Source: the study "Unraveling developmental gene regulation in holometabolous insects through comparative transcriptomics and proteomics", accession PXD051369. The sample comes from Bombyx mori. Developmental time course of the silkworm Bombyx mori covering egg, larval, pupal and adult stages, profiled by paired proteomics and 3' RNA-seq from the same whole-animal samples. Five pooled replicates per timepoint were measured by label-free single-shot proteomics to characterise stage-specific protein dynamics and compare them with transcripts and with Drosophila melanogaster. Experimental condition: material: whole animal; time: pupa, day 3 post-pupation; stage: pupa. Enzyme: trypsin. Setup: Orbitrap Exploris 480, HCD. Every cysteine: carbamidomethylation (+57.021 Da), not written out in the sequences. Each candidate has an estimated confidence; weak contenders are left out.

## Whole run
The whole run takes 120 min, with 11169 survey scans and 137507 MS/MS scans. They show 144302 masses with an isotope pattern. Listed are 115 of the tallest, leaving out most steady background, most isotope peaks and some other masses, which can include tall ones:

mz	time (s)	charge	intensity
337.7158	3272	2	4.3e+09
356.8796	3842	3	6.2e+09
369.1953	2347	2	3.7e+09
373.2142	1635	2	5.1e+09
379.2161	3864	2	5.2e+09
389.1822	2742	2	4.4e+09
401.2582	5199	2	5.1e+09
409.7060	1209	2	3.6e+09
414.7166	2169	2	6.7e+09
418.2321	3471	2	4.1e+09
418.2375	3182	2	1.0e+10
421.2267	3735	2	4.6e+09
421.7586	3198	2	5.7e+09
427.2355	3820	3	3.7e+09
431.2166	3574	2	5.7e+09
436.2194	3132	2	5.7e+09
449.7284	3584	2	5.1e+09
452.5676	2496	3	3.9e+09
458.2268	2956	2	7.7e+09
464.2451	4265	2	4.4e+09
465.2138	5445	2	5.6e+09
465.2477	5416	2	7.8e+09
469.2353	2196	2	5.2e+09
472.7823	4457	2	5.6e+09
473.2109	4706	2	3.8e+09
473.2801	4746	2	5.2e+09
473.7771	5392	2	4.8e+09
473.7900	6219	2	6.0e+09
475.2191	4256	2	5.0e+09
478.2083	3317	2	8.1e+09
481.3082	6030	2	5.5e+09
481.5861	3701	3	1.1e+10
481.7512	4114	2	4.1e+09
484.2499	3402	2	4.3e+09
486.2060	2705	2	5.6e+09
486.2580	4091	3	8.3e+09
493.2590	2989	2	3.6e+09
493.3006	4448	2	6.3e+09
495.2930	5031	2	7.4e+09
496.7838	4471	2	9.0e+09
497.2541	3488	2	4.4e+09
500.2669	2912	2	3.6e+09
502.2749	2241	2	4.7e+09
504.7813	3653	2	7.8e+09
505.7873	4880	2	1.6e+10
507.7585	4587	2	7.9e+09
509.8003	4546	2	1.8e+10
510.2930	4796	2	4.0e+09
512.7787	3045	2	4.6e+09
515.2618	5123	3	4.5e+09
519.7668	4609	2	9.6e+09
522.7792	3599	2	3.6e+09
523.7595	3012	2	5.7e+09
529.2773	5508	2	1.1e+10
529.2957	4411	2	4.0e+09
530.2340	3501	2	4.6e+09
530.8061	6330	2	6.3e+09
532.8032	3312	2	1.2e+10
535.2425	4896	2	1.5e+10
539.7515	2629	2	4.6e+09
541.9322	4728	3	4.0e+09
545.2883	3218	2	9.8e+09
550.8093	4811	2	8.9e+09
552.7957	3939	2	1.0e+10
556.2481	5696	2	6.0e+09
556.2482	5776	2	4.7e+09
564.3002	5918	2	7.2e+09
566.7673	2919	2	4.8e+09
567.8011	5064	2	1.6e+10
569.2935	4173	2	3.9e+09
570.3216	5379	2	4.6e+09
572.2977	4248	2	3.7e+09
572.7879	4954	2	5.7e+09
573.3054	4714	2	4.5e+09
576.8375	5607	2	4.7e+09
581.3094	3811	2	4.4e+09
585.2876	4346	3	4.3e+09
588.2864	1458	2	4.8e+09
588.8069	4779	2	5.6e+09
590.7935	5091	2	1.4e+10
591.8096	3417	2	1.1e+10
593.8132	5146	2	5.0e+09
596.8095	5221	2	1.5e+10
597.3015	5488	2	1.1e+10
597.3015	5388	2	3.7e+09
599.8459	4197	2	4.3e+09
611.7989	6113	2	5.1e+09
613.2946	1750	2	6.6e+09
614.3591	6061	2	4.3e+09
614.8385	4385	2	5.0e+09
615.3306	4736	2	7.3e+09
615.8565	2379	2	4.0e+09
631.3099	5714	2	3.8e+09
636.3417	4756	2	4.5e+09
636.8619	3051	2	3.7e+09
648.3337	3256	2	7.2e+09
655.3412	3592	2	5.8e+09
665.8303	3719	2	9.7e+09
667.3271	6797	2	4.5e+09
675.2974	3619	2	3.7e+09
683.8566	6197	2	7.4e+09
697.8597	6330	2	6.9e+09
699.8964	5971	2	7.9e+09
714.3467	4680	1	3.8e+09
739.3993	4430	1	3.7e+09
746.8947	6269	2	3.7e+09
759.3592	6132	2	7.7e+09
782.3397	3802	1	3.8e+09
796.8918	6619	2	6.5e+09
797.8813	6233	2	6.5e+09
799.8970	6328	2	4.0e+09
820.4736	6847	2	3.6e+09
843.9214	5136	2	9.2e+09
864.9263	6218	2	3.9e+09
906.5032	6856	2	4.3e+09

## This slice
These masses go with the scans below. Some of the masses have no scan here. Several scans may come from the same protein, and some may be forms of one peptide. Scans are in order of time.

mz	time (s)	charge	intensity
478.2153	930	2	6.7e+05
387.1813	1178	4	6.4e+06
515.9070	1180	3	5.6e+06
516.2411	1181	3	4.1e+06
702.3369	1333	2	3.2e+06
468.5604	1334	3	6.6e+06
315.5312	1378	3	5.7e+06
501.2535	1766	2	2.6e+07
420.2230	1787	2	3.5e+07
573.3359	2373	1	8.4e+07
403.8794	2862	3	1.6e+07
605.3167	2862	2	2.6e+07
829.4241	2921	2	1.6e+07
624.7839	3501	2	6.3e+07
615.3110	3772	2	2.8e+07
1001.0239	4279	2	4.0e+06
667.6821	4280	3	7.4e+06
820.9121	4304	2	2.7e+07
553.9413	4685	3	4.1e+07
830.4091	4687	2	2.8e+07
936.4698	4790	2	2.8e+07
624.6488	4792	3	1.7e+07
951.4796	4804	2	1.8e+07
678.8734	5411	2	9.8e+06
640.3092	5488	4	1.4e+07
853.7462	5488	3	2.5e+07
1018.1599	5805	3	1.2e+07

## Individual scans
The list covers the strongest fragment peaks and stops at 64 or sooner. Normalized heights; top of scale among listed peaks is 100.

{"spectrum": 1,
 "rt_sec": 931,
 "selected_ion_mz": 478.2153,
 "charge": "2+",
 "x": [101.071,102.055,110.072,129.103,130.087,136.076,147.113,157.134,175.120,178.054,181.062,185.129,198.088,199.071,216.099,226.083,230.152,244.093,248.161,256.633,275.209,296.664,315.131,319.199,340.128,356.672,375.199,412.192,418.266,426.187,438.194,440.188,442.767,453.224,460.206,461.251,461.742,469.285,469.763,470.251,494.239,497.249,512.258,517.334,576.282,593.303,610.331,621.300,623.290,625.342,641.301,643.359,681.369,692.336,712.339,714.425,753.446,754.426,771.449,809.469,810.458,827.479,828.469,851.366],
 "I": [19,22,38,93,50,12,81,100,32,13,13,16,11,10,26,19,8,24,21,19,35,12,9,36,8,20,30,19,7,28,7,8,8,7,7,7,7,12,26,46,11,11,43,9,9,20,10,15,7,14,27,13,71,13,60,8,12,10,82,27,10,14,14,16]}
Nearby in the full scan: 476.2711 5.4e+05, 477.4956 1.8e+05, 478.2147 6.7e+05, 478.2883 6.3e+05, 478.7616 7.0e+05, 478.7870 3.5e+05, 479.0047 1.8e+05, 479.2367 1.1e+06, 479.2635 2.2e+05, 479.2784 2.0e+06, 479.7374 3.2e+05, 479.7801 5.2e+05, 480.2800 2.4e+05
Peak assignments:
y1 +R: 175.120
y3 +EA: 375.199
y4 +H: 512.258
y4²⁺: 256.633
y5 +E: 641.301
y6 +A: 712.339
y6²⁺: 356.672
b2 +DQ: 244.093
b3 +A: 315.131
y5-H2O: 623.290
y7-NH3²⁺: 412.192
b2-H2O: 226.083
a2: 216.099
imm. Q: 101.071
imm. E: 102.055
imm. H: 110.072
Rank 1: DQAEHEAR - moderate, 80%
Protein: Myosin heavy chain, non-muscle (A0A8R2QZ55), if the peptide is right
Probably co-isolated: AIGARPDKK, charge 2, m/z 478.29; its peaks: y1 147.113, b2 185.129, y2 275.209, b7 681.369, y6 714.425, y7 771.449, b8 809.469

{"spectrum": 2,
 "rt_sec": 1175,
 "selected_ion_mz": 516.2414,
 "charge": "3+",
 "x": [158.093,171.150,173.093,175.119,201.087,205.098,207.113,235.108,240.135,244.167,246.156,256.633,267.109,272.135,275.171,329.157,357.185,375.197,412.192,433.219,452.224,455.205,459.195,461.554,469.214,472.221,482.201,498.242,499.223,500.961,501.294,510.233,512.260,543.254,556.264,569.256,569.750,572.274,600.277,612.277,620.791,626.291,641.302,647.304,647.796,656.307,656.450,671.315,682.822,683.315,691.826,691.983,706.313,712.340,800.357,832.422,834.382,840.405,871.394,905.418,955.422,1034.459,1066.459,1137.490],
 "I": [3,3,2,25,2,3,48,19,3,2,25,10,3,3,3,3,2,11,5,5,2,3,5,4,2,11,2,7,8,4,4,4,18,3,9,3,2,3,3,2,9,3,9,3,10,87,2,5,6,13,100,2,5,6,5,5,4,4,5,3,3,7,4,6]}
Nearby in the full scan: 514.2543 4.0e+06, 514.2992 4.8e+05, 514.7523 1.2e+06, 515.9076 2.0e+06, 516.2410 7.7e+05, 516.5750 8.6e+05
Peak assignments:
y1 +R: 175.119
y2 +A: 246.156
y3 +E: 375.197
y4 +H: 512.260
y4²⁺: 256.633
y5 +E: 641.302
y6 +A: 712.340
y7 +Q: 840.405
y8 +D: 955.422
y9²⁺ +R: 556.264
y10²⁺ +E: 620.791
y11²⁺ +A: 656.307
y12²⁺ +A: 691.826
y12³⁺: 461.554
b2 +YA: 235.108
b6: 706.313
b7 +Q: 834.382
b8 +A: 905.418
b9 +E: 1034.459
y1-NH3: 158.093
y3-H2O: 357.185
y7-NH3²⁺: 412.192
y8-H2O²⁺: 469.214
y10-NH3²⁺: 612.277
y11-H2O²⁺: 647.304
y11-NH3²⁺: 647.796
y12-H2O²⁺: 682.822
y12-NH3²⁺: 683.315
a2: 207.113
precursor-NH3³⁺: 510.233
int. AE-CO: 173.093
int. AE: 201.087
int. EH: 267.109
int. RD: 272.135
Rank 1: YAAERDQAEHEAR with an M+1 precursor - very strong, 99%
Protein: Myosin heavy chain, non-muscle (A0A8R2QZ55)

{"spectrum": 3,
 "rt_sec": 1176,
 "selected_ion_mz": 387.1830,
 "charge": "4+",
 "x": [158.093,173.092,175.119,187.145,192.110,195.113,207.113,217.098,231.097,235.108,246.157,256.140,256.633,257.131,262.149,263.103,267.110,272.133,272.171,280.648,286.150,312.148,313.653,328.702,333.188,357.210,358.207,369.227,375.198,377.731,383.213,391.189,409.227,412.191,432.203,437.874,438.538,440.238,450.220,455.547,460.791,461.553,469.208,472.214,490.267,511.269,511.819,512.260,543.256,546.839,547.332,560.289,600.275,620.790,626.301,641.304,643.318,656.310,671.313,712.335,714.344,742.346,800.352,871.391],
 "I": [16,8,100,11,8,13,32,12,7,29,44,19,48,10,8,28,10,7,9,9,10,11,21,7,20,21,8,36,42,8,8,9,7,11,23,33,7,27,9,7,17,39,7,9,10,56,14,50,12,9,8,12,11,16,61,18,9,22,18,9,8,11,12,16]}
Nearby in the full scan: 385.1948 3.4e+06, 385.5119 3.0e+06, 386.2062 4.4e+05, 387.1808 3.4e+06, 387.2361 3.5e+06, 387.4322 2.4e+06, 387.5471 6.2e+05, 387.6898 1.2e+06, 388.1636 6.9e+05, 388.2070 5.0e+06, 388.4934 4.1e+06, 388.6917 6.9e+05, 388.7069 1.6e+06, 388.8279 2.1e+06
Peak assignments:
y1 +R: 175.119
y2 +A: 246.157
y3 +E: 375.198
y4 +H: 512.260
y4²⁺: 256.633
y5 +E: 641.304
y6 +A: 712.335
y10²⁺: 620.790
y11²⁺ +A: 656.310
y11³⁺: 437.874
y12³⁺ +A: 461.553
b2 +YA: 235.108
y1-NH3: 158.093
y5-H2O²⁺: 312.148
y7-NH3²⁺: 412.191
y8-H2O²⁺: 469.208
b2-H2O: 217.098
a2: 207.113
int. EH: 267.110
int. ER: 286.150
int. AERD: 472.214
Rank 1: YAAERDQAEHEAR - very strong, 99%
Protein: Myosin heavy chain, non-muscle (A0A8R2QZ55)

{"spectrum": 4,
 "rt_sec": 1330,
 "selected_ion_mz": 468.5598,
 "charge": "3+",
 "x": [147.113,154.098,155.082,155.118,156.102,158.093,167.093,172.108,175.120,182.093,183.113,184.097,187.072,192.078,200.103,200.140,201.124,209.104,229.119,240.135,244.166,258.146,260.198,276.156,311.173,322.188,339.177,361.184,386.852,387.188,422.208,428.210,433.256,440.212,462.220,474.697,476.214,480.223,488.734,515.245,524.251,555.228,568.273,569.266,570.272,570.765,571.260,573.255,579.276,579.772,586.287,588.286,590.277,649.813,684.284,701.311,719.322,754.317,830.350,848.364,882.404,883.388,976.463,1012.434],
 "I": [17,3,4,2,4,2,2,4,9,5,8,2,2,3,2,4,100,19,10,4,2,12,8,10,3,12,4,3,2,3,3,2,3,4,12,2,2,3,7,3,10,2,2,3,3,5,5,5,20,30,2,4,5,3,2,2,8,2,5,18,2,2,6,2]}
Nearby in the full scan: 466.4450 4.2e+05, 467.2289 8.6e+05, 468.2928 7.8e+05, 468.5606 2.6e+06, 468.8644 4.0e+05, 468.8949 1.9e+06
Peak assignments:
y1 +K: 147.113
y2 +E: 276.156
y4 +GE: 462.220
y5 +Q: 590.277
y6 +E: 719.322
y7 +E: 848.364
y8 +K: 976.463
y8²⁺: 488.734
y9²⁺ +A: 524.251
y10²⁺ +Q: 588.286
b2 +DL: 229.119
y2-H2O: 258.146
y3-H2O: 387.188
y5-NH3: 573.255
y6-H2O: 701.311
y7-H2O: 830.350
y8-NH3²⁺: 480.223
y9-H2O²⁺: 515.245
y10-H2O²⁺: 579.276
y10-NH3²⁺: 579.772
a2: 201.124
int. QA-CO: 172.108
int. GE: 187.072
int. QA: 200.103
int. AK: 200.140
Rank 1: DLQAKEEQGEEK - very strong, 99%
Protein: Myosin heavy chain, non-muscle (A0A8R2QZ55)

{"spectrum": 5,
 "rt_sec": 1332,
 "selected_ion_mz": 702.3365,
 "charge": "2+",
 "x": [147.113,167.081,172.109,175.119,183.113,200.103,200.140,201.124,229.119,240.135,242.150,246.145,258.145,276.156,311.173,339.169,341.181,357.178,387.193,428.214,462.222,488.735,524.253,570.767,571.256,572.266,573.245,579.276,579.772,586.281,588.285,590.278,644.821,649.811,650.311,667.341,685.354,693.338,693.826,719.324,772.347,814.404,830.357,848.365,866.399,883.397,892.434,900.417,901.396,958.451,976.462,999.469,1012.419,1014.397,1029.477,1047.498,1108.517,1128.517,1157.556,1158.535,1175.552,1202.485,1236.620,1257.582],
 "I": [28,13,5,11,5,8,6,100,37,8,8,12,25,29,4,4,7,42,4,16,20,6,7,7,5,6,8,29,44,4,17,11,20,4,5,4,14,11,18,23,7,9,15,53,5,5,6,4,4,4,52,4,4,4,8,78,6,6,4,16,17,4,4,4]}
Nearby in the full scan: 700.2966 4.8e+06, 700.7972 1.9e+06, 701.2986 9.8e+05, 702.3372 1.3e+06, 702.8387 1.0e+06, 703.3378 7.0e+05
Same neutral mass as scan 4, in a different charge state and at about the same time. Shared peaks include that scan's y4, y5, y6, y7, y8, y8²⁺, y9²⁺ and y10²⁺.
Peak assignments:
y1 +K: 147.113
y2 +E: 276.156
y4 +GE: 462.222
y5 +Q: 590.278
y6 +E: 719.324
y7 +E: 848.365
y8 +K: 976.462
y8²⁺: 488.735
y9 +A: 1047.498
y9²⁺: 524.253
y10 +Q: 1175.552
y10²⁺: 588.285
y11²⁺ +L: 644.821
b2 +DL: 229.119
b3 +Q: 357.178
b4 +A: 428.214
b6 +KE: 685.354
b7 +E: 814.404
b9 +QG: 999.469
b10 +E: 1128.517
y2-H2O: 258.145
y3-H2O: 387.193
y5-H2O: 572.266
y7-H2O: 830.357
y8-H2O: 958.451
y9-H2O: 1029.477
y10-H2O: 1157.556
y10-NH3: 1158.535
y10-H2O²⁺: 579.276
y10-NH3²⁺: 579.772
b3-H2O: 339.169
b6-H2O: 667.341
a2: 201.124
precursor-H2O²⁺: 693.338
precursor-NH3²⁺: 693.826
int. QA-CO: 172.109
int. QA: 200.103
int. AK: 200.140
int. LQ: 242.150
Rank 1: DLQAKEEQGEEK - very strong, 99%
Protein: Myosin heavy chain, non-muscle (A0A8R2QZ55)

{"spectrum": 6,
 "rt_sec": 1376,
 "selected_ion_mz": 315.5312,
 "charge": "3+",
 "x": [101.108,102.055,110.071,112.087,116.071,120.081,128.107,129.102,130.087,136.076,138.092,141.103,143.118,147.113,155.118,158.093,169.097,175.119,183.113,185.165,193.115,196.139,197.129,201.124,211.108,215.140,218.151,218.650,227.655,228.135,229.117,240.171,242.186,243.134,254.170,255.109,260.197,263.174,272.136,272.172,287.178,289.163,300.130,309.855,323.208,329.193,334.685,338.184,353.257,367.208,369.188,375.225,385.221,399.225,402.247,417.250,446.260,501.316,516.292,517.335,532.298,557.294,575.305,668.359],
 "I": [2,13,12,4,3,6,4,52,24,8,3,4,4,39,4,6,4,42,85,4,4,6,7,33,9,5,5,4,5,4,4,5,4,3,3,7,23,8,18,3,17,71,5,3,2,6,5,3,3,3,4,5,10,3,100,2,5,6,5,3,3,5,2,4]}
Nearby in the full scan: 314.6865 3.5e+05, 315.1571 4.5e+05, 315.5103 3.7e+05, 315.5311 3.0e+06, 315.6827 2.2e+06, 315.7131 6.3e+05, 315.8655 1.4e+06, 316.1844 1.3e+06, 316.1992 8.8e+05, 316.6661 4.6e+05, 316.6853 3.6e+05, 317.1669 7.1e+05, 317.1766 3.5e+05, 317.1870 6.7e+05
Peak assignments:
y1 +K: 147.113
y2 +L: 260.197
y3 +D: 375.225
y4 +A: 446.260
y5 +E: 575.305
b2²⁺ +KK: 129.102
y1-NH3: 130.087
y2-H2O: 242.186
y5-H2O: 557.294
b2-NH3: 240.171
b3-NH3: 353.257
b6-NH3: 668.359
b6-NH3²⁺: 334.685
a1: 101.108
precursor-NH3³⁺: 309.855
imm. E: 102.055
Rank 1: KKLEADLK - very strong, 99%
Protein: Myosin heavy chain, non-muscle (A0A8R2QZ55)

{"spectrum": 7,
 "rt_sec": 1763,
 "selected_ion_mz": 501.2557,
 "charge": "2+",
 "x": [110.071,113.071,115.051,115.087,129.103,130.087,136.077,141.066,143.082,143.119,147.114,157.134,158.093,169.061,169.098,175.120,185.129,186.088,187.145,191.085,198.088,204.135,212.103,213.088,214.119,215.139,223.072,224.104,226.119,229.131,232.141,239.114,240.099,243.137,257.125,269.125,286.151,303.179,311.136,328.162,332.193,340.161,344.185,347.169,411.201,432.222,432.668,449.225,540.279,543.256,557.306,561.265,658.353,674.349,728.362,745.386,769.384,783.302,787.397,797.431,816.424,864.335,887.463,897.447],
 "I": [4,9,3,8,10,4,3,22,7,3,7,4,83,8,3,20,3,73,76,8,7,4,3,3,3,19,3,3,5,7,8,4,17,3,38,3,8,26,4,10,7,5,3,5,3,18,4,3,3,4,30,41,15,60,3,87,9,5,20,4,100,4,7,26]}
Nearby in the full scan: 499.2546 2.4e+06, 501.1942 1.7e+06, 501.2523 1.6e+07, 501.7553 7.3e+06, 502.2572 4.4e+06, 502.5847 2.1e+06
Peak assignments:
y1 +R: 175.120
y2 +Q: 303.179
y3 +E: 432.222
y4 +E: 561.265
y5 +L: 674.349
y6 +A: 745.386
y7 +A: 816.424
y8 +A: 887.463
b2 +NA: 186.088
b3 +A: 257.125
b4 +A: 328.162
y2-NH3: 286.151
y4-H2O: 543.256
y6-NH3: 728.362
b2-NH3: 169.061
b3-H2O: 239.114
b3-NH3: 240.099
b4-NH3: 311.136
a2: 158.093
a3: 229.131
int. AA-CO: 115.087
int. AA: 143.082
int. AL-CO: 157.134
int. AL: 185.129
int. AAA: 214.119
int. LE-CO: 215.139
int. LE: 243.137
Rank 1: NAAALEEQR - very strong, 99%
Protein: Myosin heavy chain, non-muscle (A0A8R2QZ55)

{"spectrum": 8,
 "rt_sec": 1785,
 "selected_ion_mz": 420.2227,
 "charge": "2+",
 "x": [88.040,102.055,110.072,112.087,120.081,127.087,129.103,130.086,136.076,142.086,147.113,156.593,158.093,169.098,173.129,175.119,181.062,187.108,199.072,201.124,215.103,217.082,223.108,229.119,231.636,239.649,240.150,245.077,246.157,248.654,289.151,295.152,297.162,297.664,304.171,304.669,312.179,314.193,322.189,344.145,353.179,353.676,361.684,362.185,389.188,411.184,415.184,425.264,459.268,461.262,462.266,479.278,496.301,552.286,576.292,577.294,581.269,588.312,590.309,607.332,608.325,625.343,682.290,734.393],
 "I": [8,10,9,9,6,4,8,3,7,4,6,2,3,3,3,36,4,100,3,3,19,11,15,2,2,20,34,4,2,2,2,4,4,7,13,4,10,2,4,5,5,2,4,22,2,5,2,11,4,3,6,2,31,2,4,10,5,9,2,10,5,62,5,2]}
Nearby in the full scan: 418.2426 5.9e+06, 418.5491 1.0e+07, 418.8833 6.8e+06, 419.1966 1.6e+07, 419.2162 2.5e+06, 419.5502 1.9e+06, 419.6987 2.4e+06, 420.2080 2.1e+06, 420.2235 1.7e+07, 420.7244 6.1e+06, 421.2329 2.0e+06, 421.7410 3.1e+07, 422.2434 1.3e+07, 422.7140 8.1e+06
Peak assignments:
y1 +R: 175.119
y2 +H: 312.179
y3 +L: 425.264
y4 +A: 496.301
y4²⁺: 248.654
y5 +E: 625.343
b2 +DV: 215.103
b3 +E: 344.145
b4 +A: 415.184
y1-NH3: 158.093
y2-NH3: 295.152
y4-NH3: 479.278
y5-H2O: 607.332
y5-H2O²⁺: 304.171
a1: 88.040
a2: 187.108
int. VE-CO: 201.124
int. VE: 229.119
int. ALH: 322.189
imm. E: 102.055
imm. H: 110.072
imm. R-NH3: 112.087
Rank 1: DVEALHR - very strong, 98%
Protein: Myosin heavy chain, non-muscle (A0A8R2QZ55)

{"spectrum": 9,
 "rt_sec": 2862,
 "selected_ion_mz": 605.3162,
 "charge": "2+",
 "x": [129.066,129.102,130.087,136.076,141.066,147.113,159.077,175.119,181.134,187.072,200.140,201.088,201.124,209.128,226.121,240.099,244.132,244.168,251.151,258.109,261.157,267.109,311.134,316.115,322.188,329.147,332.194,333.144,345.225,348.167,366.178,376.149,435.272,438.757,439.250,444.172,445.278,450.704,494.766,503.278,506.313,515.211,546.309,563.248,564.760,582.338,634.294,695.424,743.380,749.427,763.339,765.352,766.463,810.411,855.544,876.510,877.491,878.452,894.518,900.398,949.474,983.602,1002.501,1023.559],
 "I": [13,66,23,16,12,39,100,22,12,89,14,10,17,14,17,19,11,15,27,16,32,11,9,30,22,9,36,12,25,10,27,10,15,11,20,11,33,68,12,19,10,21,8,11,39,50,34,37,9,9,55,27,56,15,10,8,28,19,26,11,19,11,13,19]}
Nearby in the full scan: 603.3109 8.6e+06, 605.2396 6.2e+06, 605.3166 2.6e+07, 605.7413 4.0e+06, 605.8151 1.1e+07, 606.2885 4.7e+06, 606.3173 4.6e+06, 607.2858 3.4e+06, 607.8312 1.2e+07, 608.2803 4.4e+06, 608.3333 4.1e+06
Peak assignments:
y1 +K: 147.113
y2 +N: 261.157
y3 +A: 332.194
y4 +L: 445.278
y5 +H: 582.338
y6 +L: 695.424
y7 +A: 766.463
y8 +Q: 894.518
y9 +E: 1023.559
b2 +DA: 187.072
b3 +E: 316.115
b4 +Q: 444.172
b5 +A: 515.211
b7 +LH: 765.352
b9 +LA: 949.474
y1-H2O: 129.102
y1-NH3: 130.087
y2-NH3: 244.132
y7-NH3: 749.427
y8-NH3: 877.491
y8-NH3²⁺: 439.250
y9-H2O²⁺: 503.278
a2: 159.077
int. AE: 201.088
int. EQ-H2O: 240.099
int. LH: 251.151
int. EQ: 258.109
int. AEQ-H2O: 311.134
int. ALH: 322.188
int. AEQ: 329.147
int. ALHL: 435.272
Rank 1: DAEQALHLANK - very strong, 99%
Protein: Myosin heavy chain, non-muscle (A0A8R2QZ55)

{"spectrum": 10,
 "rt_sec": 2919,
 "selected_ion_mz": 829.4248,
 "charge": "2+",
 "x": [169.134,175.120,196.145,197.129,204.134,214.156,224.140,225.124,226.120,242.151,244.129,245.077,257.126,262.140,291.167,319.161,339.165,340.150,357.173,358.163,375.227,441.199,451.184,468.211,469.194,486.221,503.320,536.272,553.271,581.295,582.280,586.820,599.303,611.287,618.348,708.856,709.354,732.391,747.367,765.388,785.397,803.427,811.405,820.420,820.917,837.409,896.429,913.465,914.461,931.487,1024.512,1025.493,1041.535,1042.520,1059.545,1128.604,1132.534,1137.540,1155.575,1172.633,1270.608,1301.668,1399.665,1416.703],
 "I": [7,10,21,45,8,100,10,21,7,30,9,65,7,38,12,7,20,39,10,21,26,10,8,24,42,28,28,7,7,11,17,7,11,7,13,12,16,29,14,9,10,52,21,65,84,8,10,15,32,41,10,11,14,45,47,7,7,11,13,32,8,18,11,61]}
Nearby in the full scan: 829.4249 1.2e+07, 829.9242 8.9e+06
Peak assignments:
y2 +DK: 262.140
y3 +L: 375.227
y4 +K: 503.320
y5 +D: 618.348
y6 +N: 732.391
y7 +A: 803.427
y8 +Q: 931.487
y9 +Q: 1059.545
y10 +L: 1172.633
y10²⁺: 586.820
y11 +E: 1301.668
y12 +D: 1416.703
y12²⁺: 708.856
y13²⁺ +I: 765.388
b2 +QI: 242.151
b4 +DE: 486.221
b5 +L: 599.303
y2-H2O: 244.129
y8-NH3: 914.461
y9-H2O: 1041.535
y9-NH3: 1042.520
y12-NH3: 1399.665
b2-H2O: 224.140
b2-NH3: 225.124
b3-H2O: 339.165
b3-NH3: 340.150
b4-H2O: 468.211
b4-NH3: 469.194
b5-H2O: 581.295
b5-NH3: 582.280
b6-H2O: 709.354
b7-H2O: 837.409
b13-H2O²⁺: 747.367
a2: 214.156
precursor-H2O²⁺: 820.420
precursor-NH3²⁺: 820.917
int. DE: 245.077
int. QQ: 257.126
int. IDE: 358.163
Rank 1: QIDELQQANDKLDK - very strong, 99%
Protein: Myosin heavy chain, non-muscle (A0A8R2QZ55)

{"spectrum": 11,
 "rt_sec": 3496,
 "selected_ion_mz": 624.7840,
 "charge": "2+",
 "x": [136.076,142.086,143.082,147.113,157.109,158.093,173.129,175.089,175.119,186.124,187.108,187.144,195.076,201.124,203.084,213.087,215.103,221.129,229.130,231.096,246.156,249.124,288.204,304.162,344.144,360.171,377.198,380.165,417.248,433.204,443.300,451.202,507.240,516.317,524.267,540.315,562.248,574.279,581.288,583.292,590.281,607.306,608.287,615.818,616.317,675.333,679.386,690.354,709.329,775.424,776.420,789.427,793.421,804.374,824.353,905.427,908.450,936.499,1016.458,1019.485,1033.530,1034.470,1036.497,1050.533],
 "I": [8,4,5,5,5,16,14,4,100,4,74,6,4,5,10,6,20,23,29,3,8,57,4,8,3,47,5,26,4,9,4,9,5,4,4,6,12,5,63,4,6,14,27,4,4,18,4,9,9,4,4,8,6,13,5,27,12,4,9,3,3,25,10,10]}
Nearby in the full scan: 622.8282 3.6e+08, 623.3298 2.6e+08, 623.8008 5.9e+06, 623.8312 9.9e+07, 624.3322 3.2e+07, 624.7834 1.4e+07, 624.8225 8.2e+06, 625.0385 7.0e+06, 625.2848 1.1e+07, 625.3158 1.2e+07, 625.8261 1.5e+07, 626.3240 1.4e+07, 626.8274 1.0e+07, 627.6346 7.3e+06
Peak assignments:
y1 +R: 175.119
y2 +E: 304.162
y3 +E: 433.204
y4 +E: 562.248
y5 +L: 675.333
y6 +E: 804.374
y7 +T: 905.427
y8 +E: 1034.470
b2 +DV: 215.103
b3 +E: 344.144
y1-H2O: 157.109
y1-NH3: 158.093
y8-H2O: 1016.458
a2: 187.108
Rank 1: DVETELEEER - very strong, 99%
Protein: Myosin heavy chain, non-muscle (A0A8R2QZ55)

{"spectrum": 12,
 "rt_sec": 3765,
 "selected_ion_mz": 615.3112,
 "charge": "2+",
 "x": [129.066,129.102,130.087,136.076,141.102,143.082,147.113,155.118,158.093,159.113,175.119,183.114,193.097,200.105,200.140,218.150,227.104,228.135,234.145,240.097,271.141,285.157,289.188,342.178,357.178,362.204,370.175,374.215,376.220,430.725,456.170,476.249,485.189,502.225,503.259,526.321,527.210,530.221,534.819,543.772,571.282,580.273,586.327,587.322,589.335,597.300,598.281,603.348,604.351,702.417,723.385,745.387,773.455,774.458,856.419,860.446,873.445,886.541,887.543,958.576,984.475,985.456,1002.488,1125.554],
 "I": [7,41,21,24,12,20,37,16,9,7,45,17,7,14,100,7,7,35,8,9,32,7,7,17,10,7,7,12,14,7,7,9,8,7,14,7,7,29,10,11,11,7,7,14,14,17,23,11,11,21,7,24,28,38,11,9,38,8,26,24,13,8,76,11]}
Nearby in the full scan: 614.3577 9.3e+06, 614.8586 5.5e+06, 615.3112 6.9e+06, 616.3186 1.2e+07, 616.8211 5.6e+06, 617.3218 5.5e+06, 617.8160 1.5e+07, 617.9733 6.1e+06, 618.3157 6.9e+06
Peak assignments:
y1 +R: 175.119
y3 +QA: 374.215
y4 +E: 503.259
y6 +EL: 745.387
y7 +Q: 873.445
y8 +E: 1002.488
b2 +NI: 228.135
b3 +E: 357.178
b8: 984.475
y1-NH3: 158.093
y8-NH3: 985.456
a2: 200.140
Rank 1: NIEQELEQAR - very strong, 99%
Protein: Myosin heavy chain, non-muscle (A0A8R2QZ55)
Probably co-isolated: AAQALAVNISAAK, charge 2, m/z 614.36; its peaks: b2 143.082, y1 147.113, y2 218.150, b3 271.141, y3 289.188, b4 342.178, y4 376.220, y6 603.348, y7 702.417, y8 773.455, y9 886.541

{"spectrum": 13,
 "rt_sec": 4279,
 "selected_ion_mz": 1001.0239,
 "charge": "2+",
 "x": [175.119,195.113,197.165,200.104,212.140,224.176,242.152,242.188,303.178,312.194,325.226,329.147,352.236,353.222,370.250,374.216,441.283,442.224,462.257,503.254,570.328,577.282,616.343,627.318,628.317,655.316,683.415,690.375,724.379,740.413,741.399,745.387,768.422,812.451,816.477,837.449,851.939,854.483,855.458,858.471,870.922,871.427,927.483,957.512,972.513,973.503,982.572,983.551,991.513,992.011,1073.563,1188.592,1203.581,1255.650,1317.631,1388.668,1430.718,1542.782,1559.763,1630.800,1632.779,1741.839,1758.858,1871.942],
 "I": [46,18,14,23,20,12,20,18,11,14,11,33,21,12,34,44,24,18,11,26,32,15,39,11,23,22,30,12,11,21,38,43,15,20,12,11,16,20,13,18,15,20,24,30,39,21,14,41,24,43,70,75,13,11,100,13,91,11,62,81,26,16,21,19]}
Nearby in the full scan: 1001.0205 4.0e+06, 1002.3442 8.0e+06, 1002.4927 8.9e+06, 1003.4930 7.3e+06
Peak assignments:
y1 +R: 175.119
y2 +Q: 303.178
y3 +A: 374.216
y4 +E: 503.254
y5 +L: 616.343
y6 +E: 745.387
y7 +I: 858.471
y8 +N: 972.513
y9 +T: 1073.563
y10 +D: 1188.592
y11 +E: 1317.631
y12 +L: 1430.718
y13 +E: 1559.763
y14 +A: 1630.800
y15 +Q: 1758.858
y16 +L: 1871.942
b2 +KL: 242.188
b3 +Q: 370.250
b4 +A: 441.283
b5 +E: 570.328
b6 +L: 683.415
b7 +E: 812.451
b8 +D: 927.483
b11 +TNI: 1255.650
y15-NH3: 1741.839
y15-H2O²⁺: 870.922
y15-NH3²⁺: 871.427
b2-H2O: 224.176
b3-H2O: 352.236
b3-NH3: 353.222
precursor-H2O²⁺: 991.513
precursor-NH3²⁺: 992.011
int. QA: 200.104
int. LQ: 242.152
int. QAE: 329.147
Rank 1: KLQAELEDTNIELEAQR with an M+1 precursor - very strong, 99%
Protein: Myosin heavy chain, non-muscle (A0A8R2QZ55)

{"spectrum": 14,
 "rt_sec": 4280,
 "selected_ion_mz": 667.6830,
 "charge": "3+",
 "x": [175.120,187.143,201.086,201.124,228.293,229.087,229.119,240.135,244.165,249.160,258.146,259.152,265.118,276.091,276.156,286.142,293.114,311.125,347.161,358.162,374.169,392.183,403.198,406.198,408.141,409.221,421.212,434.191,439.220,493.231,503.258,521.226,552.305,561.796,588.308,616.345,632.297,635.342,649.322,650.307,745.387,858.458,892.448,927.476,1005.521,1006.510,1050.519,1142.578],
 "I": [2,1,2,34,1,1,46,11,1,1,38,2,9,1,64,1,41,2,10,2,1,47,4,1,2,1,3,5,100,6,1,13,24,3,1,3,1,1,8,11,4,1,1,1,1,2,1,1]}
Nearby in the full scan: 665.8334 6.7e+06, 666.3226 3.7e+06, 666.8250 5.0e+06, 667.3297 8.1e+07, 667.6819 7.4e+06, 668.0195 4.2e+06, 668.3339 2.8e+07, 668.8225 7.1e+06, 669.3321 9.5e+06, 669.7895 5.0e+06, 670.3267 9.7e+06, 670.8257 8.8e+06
Peak assignments:
y1 +R: 175.120
y4 +EAQ: 503.258
y5 +L: 616.345
y6 +E: 745.387
y7 +I: 858.458
b8: 927.476
b10 +TN: 1142.578
y11-H2O²⁺: 650.307
b5-H2O: 552.305
Rank 1: KLQAELEDTNIELEAQR with an M+1 precursor - moderate, 75%
Protein: Myosin heavy chain, non-muscle (A0A8R2QZ55), if the peptide is right

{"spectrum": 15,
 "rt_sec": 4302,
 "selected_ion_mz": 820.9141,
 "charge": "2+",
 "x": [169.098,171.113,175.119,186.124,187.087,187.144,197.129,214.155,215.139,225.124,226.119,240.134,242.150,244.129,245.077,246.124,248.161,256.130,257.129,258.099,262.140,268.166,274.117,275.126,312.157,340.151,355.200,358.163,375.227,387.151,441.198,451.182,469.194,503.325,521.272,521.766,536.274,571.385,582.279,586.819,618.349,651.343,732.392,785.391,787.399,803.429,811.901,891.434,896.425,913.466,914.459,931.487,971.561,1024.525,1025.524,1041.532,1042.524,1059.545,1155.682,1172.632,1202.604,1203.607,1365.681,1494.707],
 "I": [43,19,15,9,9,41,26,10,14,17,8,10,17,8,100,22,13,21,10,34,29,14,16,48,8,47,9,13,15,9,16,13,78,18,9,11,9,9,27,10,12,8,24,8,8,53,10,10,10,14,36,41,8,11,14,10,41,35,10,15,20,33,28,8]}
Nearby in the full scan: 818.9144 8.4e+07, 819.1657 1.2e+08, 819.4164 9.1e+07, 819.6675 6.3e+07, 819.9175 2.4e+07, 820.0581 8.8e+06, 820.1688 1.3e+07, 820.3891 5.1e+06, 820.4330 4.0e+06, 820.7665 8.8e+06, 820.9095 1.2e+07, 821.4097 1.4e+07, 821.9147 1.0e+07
Relative to scan 10, the neutral mass is about 17.02 Da lighter. Shared peaks include that scan's y4, y5, y6, y7, y8, y9, y10 and y10²⁺. Shifted by that mass: that scan's b2 to 225.124, b4 to 469.194, b5 to 582.279.
Peak assignments:
y2 +DK: 262.140
y3 +L: 375.227
y4 +K: 503.325
y5 +D: 618.349
y6 +N: 732.392
y7 +A: 803.429
y8 +Q: 931.487
y9 +Q: 1059.545
y10 +L: 1172.632
y10²⁺: 586.819
y11²⁺ +E: 651.343
b2 +(pyro)-QI: 225.124
b3 +D: 340.151
b4 +E: 469.194
b5 +L: 582.279
b13: 1494.707
y2-H2O: 244.129
y8-NH3: 914.459
y9-H2O: 1041.532
y9-NH3: 1042.524
y9-H2O²⁺: 521.272
y9-NH3²⁺: 521.766
b4-H2O: 451.182
a2: 197.129
a3: 312.157
a4: 441.198
precursor-H2O²⁺: 811.901
int. LQ-CO: 214.155
int. LQ: 242.150
int. DE: 245.077
int. IDE: 358.163
Rank 1: (pyro)-QIDELQQANDKLDK - very strong, 99%
Protein: Myosin heavy chain, non-muscle (A0A8R2QZ55)

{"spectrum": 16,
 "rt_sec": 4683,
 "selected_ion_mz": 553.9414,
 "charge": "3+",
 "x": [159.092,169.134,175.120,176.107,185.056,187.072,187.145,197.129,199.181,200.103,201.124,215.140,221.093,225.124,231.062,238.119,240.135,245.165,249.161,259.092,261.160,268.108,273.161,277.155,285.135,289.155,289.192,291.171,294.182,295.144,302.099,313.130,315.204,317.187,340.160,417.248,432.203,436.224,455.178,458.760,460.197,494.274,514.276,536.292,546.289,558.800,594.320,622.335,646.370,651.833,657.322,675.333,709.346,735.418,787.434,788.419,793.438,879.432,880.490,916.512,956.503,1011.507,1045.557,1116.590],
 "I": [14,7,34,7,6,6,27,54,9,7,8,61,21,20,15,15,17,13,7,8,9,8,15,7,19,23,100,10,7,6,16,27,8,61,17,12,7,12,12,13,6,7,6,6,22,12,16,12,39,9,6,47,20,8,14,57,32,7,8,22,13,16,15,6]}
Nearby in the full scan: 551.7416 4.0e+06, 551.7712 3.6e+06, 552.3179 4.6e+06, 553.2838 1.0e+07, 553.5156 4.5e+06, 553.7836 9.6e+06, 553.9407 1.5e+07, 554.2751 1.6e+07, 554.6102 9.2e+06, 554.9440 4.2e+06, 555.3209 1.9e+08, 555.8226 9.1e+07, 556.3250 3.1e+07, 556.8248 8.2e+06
Peak assignments:
y1 +R: 175.120
y3 +LE: 417.248
y4 +E: 546.289
y5 +E: 675.333
y6 +I: 788.419
y7 +K: 916.512
y7²⁺: 458.760
y8 +E: 1045.557
y9 +A: 1116.590
y9²⁺: 558.800
y10²⁺ +A: 594.320
y11²⁺ +D: 651.833
y12²⁺ +D: 709.346
y5-H2O: 657.322
y8-H2O²⁺: 514.276
b2-H2O: 225.124
b4-H2O: 455.178
a2: 215.140
int. DDA: 302.099
Rank 1: ELDDAAEKIEELER - very strong, 99%
Protein: Myosin heavy chain, non-muscle (A0A8R2QZ55)

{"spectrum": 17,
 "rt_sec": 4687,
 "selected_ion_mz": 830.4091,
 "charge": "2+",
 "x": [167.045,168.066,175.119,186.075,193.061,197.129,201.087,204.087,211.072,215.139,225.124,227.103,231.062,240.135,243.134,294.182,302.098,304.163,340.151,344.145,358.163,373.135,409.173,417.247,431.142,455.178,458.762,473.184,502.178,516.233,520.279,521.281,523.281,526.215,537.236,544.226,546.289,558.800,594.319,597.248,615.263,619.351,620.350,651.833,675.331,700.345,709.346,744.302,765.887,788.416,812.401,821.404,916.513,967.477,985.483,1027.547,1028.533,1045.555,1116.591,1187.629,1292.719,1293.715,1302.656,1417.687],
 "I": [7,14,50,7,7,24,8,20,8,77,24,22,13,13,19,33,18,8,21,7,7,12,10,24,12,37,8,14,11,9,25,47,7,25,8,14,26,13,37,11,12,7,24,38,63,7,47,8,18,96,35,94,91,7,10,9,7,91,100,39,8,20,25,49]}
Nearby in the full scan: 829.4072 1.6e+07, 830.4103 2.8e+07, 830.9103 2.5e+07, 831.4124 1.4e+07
The same neutral mass as scan 16, at another charge and at about the same time. Shared peaks include that scan's y7, y7²⁺, y8, y9, y9²⁺, y10²⁺, y11²⁺ and y12²⁺.
Peak assignments:
y1 +R: 175.119
y2 +E: 304.163
y3 +L: 417.247
y4 +E: 546.289
y5 +E: 675.331
y6 +I: 788.416
y7 +K: 916.513
y7²⁺: 458.762
y8 +E: 1045.555
y8²⁺: 523.281
y9 +A: 1116.591
y9²⁺: 558.800
y10 +A: 1187.629
y10²⁺: 594.319
y11 +D: 1302.656
y11²⁺: 651.833
y12 +D: 1417.687
y12²⁺: 709.346
y13²⁺ +L: 765.887
b2 +EL: 243.134
b3 +D: 358.163
b4 +D: 473.184
b5 +A: 544.226
b6 +A: 615.263
b7 +E: 744.302
b9 +KI: 985.483
y8-H2O: 1027.547
y8-NH3: 1028.533
y12-H2O²⁺: 700.345
b2-H2O: 225.124
b3-H2O: 340.151
b4-H2O: 455.178
b5-H2O: 526.215
b6-H2O: 597.248
b9-H2O: 967.477
a2: 215.139
a5: 516.233
precursor-H2O²⁺: 821.404
int. AE: 201.087
int. DD: 231.062
int. DDA: 302.098
int. LDD: 344.145
int. DDAA: 373.135
Rank 1: ELDDAAEKIEELER - very strong, 99%
Protein: Myosin heavy chain, non-muscle (A0A8R2QZ55)

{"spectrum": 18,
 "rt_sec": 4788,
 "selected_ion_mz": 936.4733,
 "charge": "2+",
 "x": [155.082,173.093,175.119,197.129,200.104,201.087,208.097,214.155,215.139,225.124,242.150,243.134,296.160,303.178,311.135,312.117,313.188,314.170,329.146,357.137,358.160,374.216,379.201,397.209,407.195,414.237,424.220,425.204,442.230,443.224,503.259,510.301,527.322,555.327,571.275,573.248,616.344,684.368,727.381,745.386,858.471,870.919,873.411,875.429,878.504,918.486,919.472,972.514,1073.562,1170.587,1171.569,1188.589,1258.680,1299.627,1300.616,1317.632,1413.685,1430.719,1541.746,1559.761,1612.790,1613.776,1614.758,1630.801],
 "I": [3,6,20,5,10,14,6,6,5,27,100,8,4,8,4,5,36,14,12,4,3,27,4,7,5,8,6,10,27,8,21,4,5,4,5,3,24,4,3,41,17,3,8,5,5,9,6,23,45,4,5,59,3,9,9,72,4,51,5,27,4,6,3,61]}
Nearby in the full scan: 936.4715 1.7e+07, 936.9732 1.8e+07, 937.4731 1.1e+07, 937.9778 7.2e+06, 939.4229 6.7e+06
Peak assignments:
y1 +R: 175.119
y2 +Q: 303.178
y3 +A: 374.216
y4 +E: 503.259
y5 +L: 616.344
y6 +E: 745.386
y7 +I: 858.471
y8 +N: 972.514
y9 +T: 1073.562
y10 +D: 1188.589
y11 +E: 1317.632
y12 +L: 1430.719
y13 +E: 1559.761
y14 +A: 1630.801
b2 +LQ: 242.150
b3 +A: 313.188
b4 +E: 442.230
y6-H2O: 727.381
y10-H2O: 1170.587
y10-NH3: 1171.569
y11-H2O: 1299.627
y11-NH3: 1300.616
y12-NH3: 1413.685
y13-H2O: 1541.746
y14-H2O: 1612.790
y14-NH3: 1613.776
y15-H2O²⁺: 870.919
b2-NH3: 225.124
b3-NH3: 296.160
b4-H2O: 424.220
b4-NH3: 425.204
a2: 214.155
a4: 414.237
int. AE-CO: 173.093
int. QA: 200.104
int. AE: 201.087
int. EL-CO: 215.139
int. EL: 243.134
int. QAE-H2O: 311.135
int. AEL: 314.170
int. QAE: 329.146
int. LED: 358.160
Rank 1: LQAELEDTNIELEAQR - very strong, 99%
Protein: Myosin heavy chain, non-muscle (A0A8R2QZ55)

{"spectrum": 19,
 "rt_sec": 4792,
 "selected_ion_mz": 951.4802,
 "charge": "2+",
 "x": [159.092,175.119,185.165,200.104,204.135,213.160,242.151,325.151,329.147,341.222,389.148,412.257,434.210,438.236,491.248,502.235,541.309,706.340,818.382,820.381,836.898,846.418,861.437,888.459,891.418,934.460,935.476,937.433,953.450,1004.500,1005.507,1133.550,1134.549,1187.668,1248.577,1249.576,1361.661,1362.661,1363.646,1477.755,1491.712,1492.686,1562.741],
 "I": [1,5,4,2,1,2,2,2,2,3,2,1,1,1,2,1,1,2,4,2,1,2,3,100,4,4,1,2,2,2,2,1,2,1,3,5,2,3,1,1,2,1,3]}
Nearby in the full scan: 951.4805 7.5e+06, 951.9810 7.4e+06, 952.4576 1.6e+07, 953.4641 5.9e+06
Peak assignments:
y5: 491.248
y7 +SQ: 706.340
y8 +N: 820.381
y9 +A: 891.418
y10 +L: 1004.500
y11 +E: 1133.550
y12 +D: 1248.577
y13 +L: 1361.661
b2 +VL: 213.160
b3 +Q: 341.222
b4 +A: 412.257
y16-NH3²⁺: 836.898
a2: 185.165
y10 M+1: 1005.507
Rank 1: VLQAELDELANSQGTADK - very strong, 99%
Protein: Myosin heavy chain, non-muscle (A0A8R2QZ55)

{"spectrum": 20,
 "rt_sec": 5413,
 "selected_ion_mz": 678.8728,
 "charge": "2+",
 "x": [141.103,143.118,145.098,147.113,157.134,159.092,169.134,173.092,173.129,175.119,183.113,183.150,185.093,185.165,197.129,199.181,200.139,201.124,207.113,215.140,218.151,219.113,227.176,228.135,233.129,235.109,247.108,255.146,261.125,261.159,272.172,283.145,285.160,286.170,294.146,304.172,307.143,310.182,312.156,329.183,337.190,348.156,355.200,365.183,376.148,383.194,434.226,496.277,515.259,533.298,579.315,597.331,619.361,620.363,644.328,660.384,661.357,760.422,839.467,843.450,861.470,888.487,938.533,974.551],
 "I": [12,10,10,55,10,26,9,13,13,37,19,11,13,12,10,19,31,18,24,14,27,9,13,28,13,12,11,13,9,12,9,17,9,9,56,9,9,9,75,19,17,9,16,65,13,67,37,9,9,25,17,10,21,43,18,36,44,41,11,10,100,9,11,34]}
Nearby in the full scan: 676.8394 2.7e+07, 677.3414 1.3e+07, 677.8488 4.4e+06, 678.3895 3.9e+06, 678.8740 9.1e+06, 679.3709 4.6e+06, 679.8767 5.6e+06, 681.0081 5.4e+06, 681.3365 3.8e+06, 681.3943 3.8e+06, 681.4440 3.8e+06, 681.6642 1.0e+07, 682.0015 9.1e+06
Peak assignments:
y1 +K: 147.113
y2 +A: 218.151
y4 +SE: 434.226
y5 +V: 533.298
y6 +Q: 661.357
y7 +V: 760.422
y8 +T: 861.470
y9 +L: 974.551
b3 +(pyro)-QVT: 312.156
b4 +A: 383.194
b5 +L: 496.277
b6 +T: 597.331
y2-H2O: 200.139
y2-NH3: 201.124
y3-H2O: 329.183
y6-NH3: 644.328
b3-H2O: 294.146
b4-H2O: 365.183
b6-H2O: 579.315
a2: 183.113
a4: 355.200
int. TA-CO: 145.098
int. TA: 173.092
int. LT-H2O: 197.129
int. LT: 215.140
int. VQ: 228.135
Rank 1: (pyro)-QVTALTVQVSEAK - very strong, 99%
Protein: Myosin heavy chain, non-muscle (A0A8R2QZ55)

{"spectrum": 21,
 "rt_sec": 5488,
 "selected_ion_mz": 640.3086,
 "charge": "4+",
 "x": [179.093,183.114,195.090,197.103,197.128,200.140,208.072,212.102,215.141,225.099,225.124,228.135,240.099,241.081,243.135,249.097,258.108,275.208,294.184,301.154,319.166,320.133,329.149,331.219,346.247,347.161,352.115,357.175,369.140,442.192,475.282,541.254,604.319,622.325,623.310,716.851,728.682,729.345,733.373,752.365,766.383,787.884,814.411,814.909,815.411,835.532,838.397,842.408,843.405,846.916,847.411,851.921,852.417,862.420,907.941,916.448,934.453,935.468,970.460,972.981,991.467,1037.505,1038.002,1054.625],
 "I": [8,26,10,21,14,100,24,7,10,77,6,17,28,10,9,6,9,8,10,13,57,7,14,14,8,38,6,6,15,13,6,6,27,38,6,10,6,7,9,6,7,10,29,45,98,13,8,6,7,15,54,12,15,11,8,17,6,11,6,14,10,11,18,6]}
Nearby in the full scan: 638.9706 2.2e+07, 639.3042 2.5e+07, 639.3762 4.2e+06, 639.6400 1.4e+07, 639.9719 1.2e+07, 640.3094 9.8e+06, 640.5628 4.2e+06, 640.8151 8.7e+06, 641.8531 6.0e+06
Peak assignments:
y2 +KK: 275.208
y3 +A: 346.247
y4 +E: 475.282
y5 +E: 604.319
y6 +E: 733.373
y7 +E: 862.420
y8 +E: 991.467
y12²⁺: 752.365
y13²⁺ +A: 787.884
y14²⁺ +Q: 851.921
y15²⁺ +E: 916.448
y16²⁺ +L: 972.981
y17²⁺ +E: 1037.505
y20³⁺ +IEQ: 815.411
b2 +NI: 228.135
b3 +E: 357.175
y14-NH3²⁺: 843.405
y15-NH3²⁺: 907.941
b7-H2O: 838.397
a2: 200.140
int. EQA: 329.149
y14²⁺ M+1: 852.417
y17²⁺ M+1: 1038.002
Rank 1: NIEQELEQARDQLEEEEEAKK - strong, 90%
Protein: Myosin heavy chain, non-muscle (A0A8R2QZ55)

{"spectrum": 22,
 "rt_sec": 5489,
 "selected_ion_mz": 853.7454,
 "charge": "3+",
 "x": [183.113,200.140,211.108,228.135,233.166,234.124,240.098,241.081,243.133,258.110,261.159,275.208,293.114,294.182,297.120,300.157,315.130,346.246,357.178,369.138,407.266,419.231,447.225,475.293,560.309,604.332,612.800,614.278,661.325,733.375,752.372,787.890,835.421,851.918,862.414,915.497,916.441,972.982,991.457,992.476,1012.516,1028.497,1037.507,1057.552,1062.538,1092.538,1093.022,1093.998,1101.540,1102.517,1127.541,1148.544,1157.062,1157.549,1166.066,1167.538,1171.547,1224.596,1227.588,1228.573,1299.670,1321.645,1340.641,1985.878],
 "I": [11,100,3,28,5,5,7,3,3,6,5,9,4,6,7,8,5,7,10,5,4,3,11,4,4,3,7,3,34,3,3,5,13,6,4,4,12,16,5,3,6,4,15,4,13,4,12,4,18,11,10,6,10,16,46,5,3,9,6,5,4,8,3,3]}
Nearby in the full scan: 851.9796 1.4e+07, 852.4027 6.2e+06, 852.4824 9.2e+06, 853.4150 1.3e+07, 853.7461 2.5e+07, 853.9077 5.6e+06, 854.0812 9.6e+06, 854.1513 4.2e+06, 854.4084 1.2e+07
Peak assignments:
y2 +KK: 275.208
y3 +A: 346.246
y4 +E: 475.293
y5 +E: 604.332
y6 +E: 733.375
y7 +E: 862.414
y8 +E: 991.457
y12²⁺: 752.372
y13²⁺ +A: 787.890
y14²⁺ +Q: 851.918
y15²⁺ +E: 916.441
y16²⁺ +L: 972.982
y17²⁺ +E: 1037.507
y18²⁺ +Q: 1101.540
b2 +NI: 228.135
b3 +E: 357.178
b5 +QE: 614.278
y17-H2O²⁺: 1028.497
y18-NH3²⁺: 1093.022
y19-NH3²⁺: 1157.549
b2-NH3: 211.108
a2: 200.140
int. EQ-H2O: 240.098
int. IE: 243.133
int. EQ: 258.110
Rank 1: NIEQELEQARDQLEEEEEAKK with an M+1 precursor - very strong, 99%
Protein: Myosin heavy chain, non-muscle (A0A8R2QZ55)

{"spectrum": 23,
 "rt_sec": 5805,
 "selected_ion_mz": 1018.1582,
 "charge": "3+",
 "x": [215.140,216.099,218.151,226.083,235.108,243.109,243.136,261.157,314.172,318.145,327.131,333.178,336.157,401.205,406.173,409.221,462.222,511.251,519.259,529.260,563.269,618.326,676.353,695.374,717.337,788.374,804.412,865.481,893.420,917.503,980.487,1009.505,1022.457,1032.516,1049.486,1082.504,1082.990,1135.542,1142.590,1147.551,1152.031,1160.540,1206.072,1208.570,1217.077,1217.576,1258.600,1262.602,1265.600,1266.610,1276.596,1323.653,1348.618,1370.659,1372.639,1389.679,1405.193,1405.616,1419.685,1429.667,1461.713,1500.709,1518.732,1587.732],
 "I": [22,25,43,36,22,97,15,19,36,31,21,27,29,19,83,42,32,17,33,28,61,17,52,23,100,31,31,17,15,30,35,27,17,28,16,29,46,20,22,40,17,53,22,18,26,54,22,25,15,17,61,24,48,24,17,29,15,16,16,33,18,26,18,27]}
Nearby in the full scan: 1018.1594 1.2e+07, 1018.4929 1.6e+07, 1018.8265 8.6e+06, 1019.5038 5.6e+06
Peak assignments:
y2 +AK: 218.151
y3 +D: 333.178
y4 +E: 462.222
y5 +T: 563.269
y6 +L: 676.353
y7 +Q: 804.412
y8 +L: 917.503
y9 +D: 1032.516
y10 +D: 1147.551
y11 +E: 1276.596
y12 +I: 1389.679
y13 +E: 1518.732
y18²⁺: 1049.486
y21²⁺ +AEL: 1206.072
y22²⁺ +L: 1262.602
b3 +ALE: 314.172
b4 +S: 401.205
b5 +Q: 529.260
y13-H2O: 1500.709
b5-H2O: 511.251
b7-H2O: 695.374
Rank 1: ALESQLAELHAQNEEIEDDLQLTEDAK - very strong, 99%
Protein: Myosin heavy chain, non-muscle (A0A8R2QZ55)

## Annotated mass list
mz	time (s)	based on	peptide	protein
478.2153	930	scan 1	DQAEHEAR (uncertain)	Myosin heavy chain, non-muscle (A0A8R2QZ55), if the peptide is right
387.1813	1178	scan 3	YAAERDQAEHEAR	Myosin heavy chain, non-muscle (A0A8R2QZ55)
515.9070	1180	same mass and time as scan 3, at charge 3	YAAERDQAEHEAR	Myosin heavy chain, non-muscle (A0A8R2QZ55)
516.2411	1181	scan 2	YAAERDQAEHEAR with an M+1 precursor	Myosin heavy chain, non-muscle (A0A8R2QZ55)
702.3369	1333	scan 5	DLQAKEEQGEEK	Myosin heavy chain, non-muscle (A0A8R2QZ55)
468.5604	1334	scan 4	DLQAKEEQGEEK	Myosin heavy chain, non-muscle (A0A8R2QZ55)
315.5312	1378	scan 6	KKLEADLK	Myosin heavy chain, non-muscle (A0A8R2QZ55)
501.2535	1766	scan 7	NAAALEEQR	Myosin heavy chain, non-muscle (A0A8R2QZ55)
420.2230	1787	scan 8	DVEALHR	Myosin heavy chain, non-muscle (A0A8R2QZ55)
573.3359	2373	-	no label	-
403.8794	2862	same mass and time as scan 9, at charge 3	DAEQALHLANK	Myosin heavy chain, non-muscle (A0A8R2QZ55)
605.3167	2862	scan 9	DAEQALHLANK	Myosin heavy chain, non-muscle (A0A8R2QZ55)
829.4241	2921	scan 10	QIDELQQANDKLDK	Myosin heavy chain, non-muscle (A0A8R2QZ55)
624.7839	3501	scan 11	DVETELEEER	Myosin heavy chain, non-muscle (A0A8R2QZ55)
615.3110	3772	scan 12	NIEQELEQAR	Myosin heavy chain, non-muscle (A0A8R2QZ55)
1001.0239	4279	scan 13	KLQAELEDTNIELEAQR with an M+1 precursor	Myosin heavy chain, non-muscle (A0A8R2QZ55)
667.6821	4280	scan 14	KLQAELEDTNIELEAQR with an M+1 precursor (uncertain)	Myosin heavy chain, non-muscle (A0A8R2QZ55), if the peptide is right
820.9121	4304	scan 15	(pyro)-QIDELQQANDKLDK	Myosin heavy chain, non-muscle (A0A8R2QZ55)
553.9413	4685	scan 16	ELDDAAEKIEELER	Myosin heavy chain, non-muscle (A0A8R2QZ55)
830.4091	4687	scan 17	ELDDAAEKIEELER	Myosin heavy chain, non-muscle (A0A8R2QZ55)
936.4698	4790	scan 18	LQAELEDTNIELEAQR	Myosin heavy chain, non-muscle (A0A8R2QZ55)
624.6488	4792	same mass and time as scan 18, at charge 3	LQAELEDTNIELEAQR	Myosin heavy chain, non-muscle (A0A8R2QZ55)
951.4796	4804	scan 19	VLQAELDELANSQGTADK	Myosin heavy chain, non-muscle (A0A8R2QZ55)
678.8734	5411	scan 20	(pyro)-QVTALTVQVSEAK	Myosin heavy chain, non-muscle (A0A8R2QZ55)
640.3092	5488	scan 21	NIEQELEQARDQLEEEEEAKK	Myosin heavy chain, non-muscle (A0A8R2QZ55)
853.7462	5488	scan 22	NIEQELEQARDQLEEEEEAKK with an M+1 precursor	Myosin heavy chain, non-muscle (A0A8R2QZ55)
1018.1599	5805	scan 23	ALESQLAELHAQNEEIEDDLQLTEDAK	Myosin heavy chain, non-muscle (A0A8R2QZ55)

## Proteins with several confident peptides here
- Scans 2, 3, 4, 5, 6, 7, 8, 9, 10, 11, 12, 13, 15, 16, 17, 18, 19, 20, 21, 22 and 23: 16 peptides of Myosin heavy chain, non-muscle (A0A8R2QZ55). These scans cover residues 1337-1357, 1362-1374, 1383-1391, 1397-1417, 1421-1437, 1464-1476, 1488-1501, 1505-1522, 1533-1559, 1576-1587, 1597-1606 and 1617-1635 of its 1970 residues. Scans 1 and 14 may belong here too.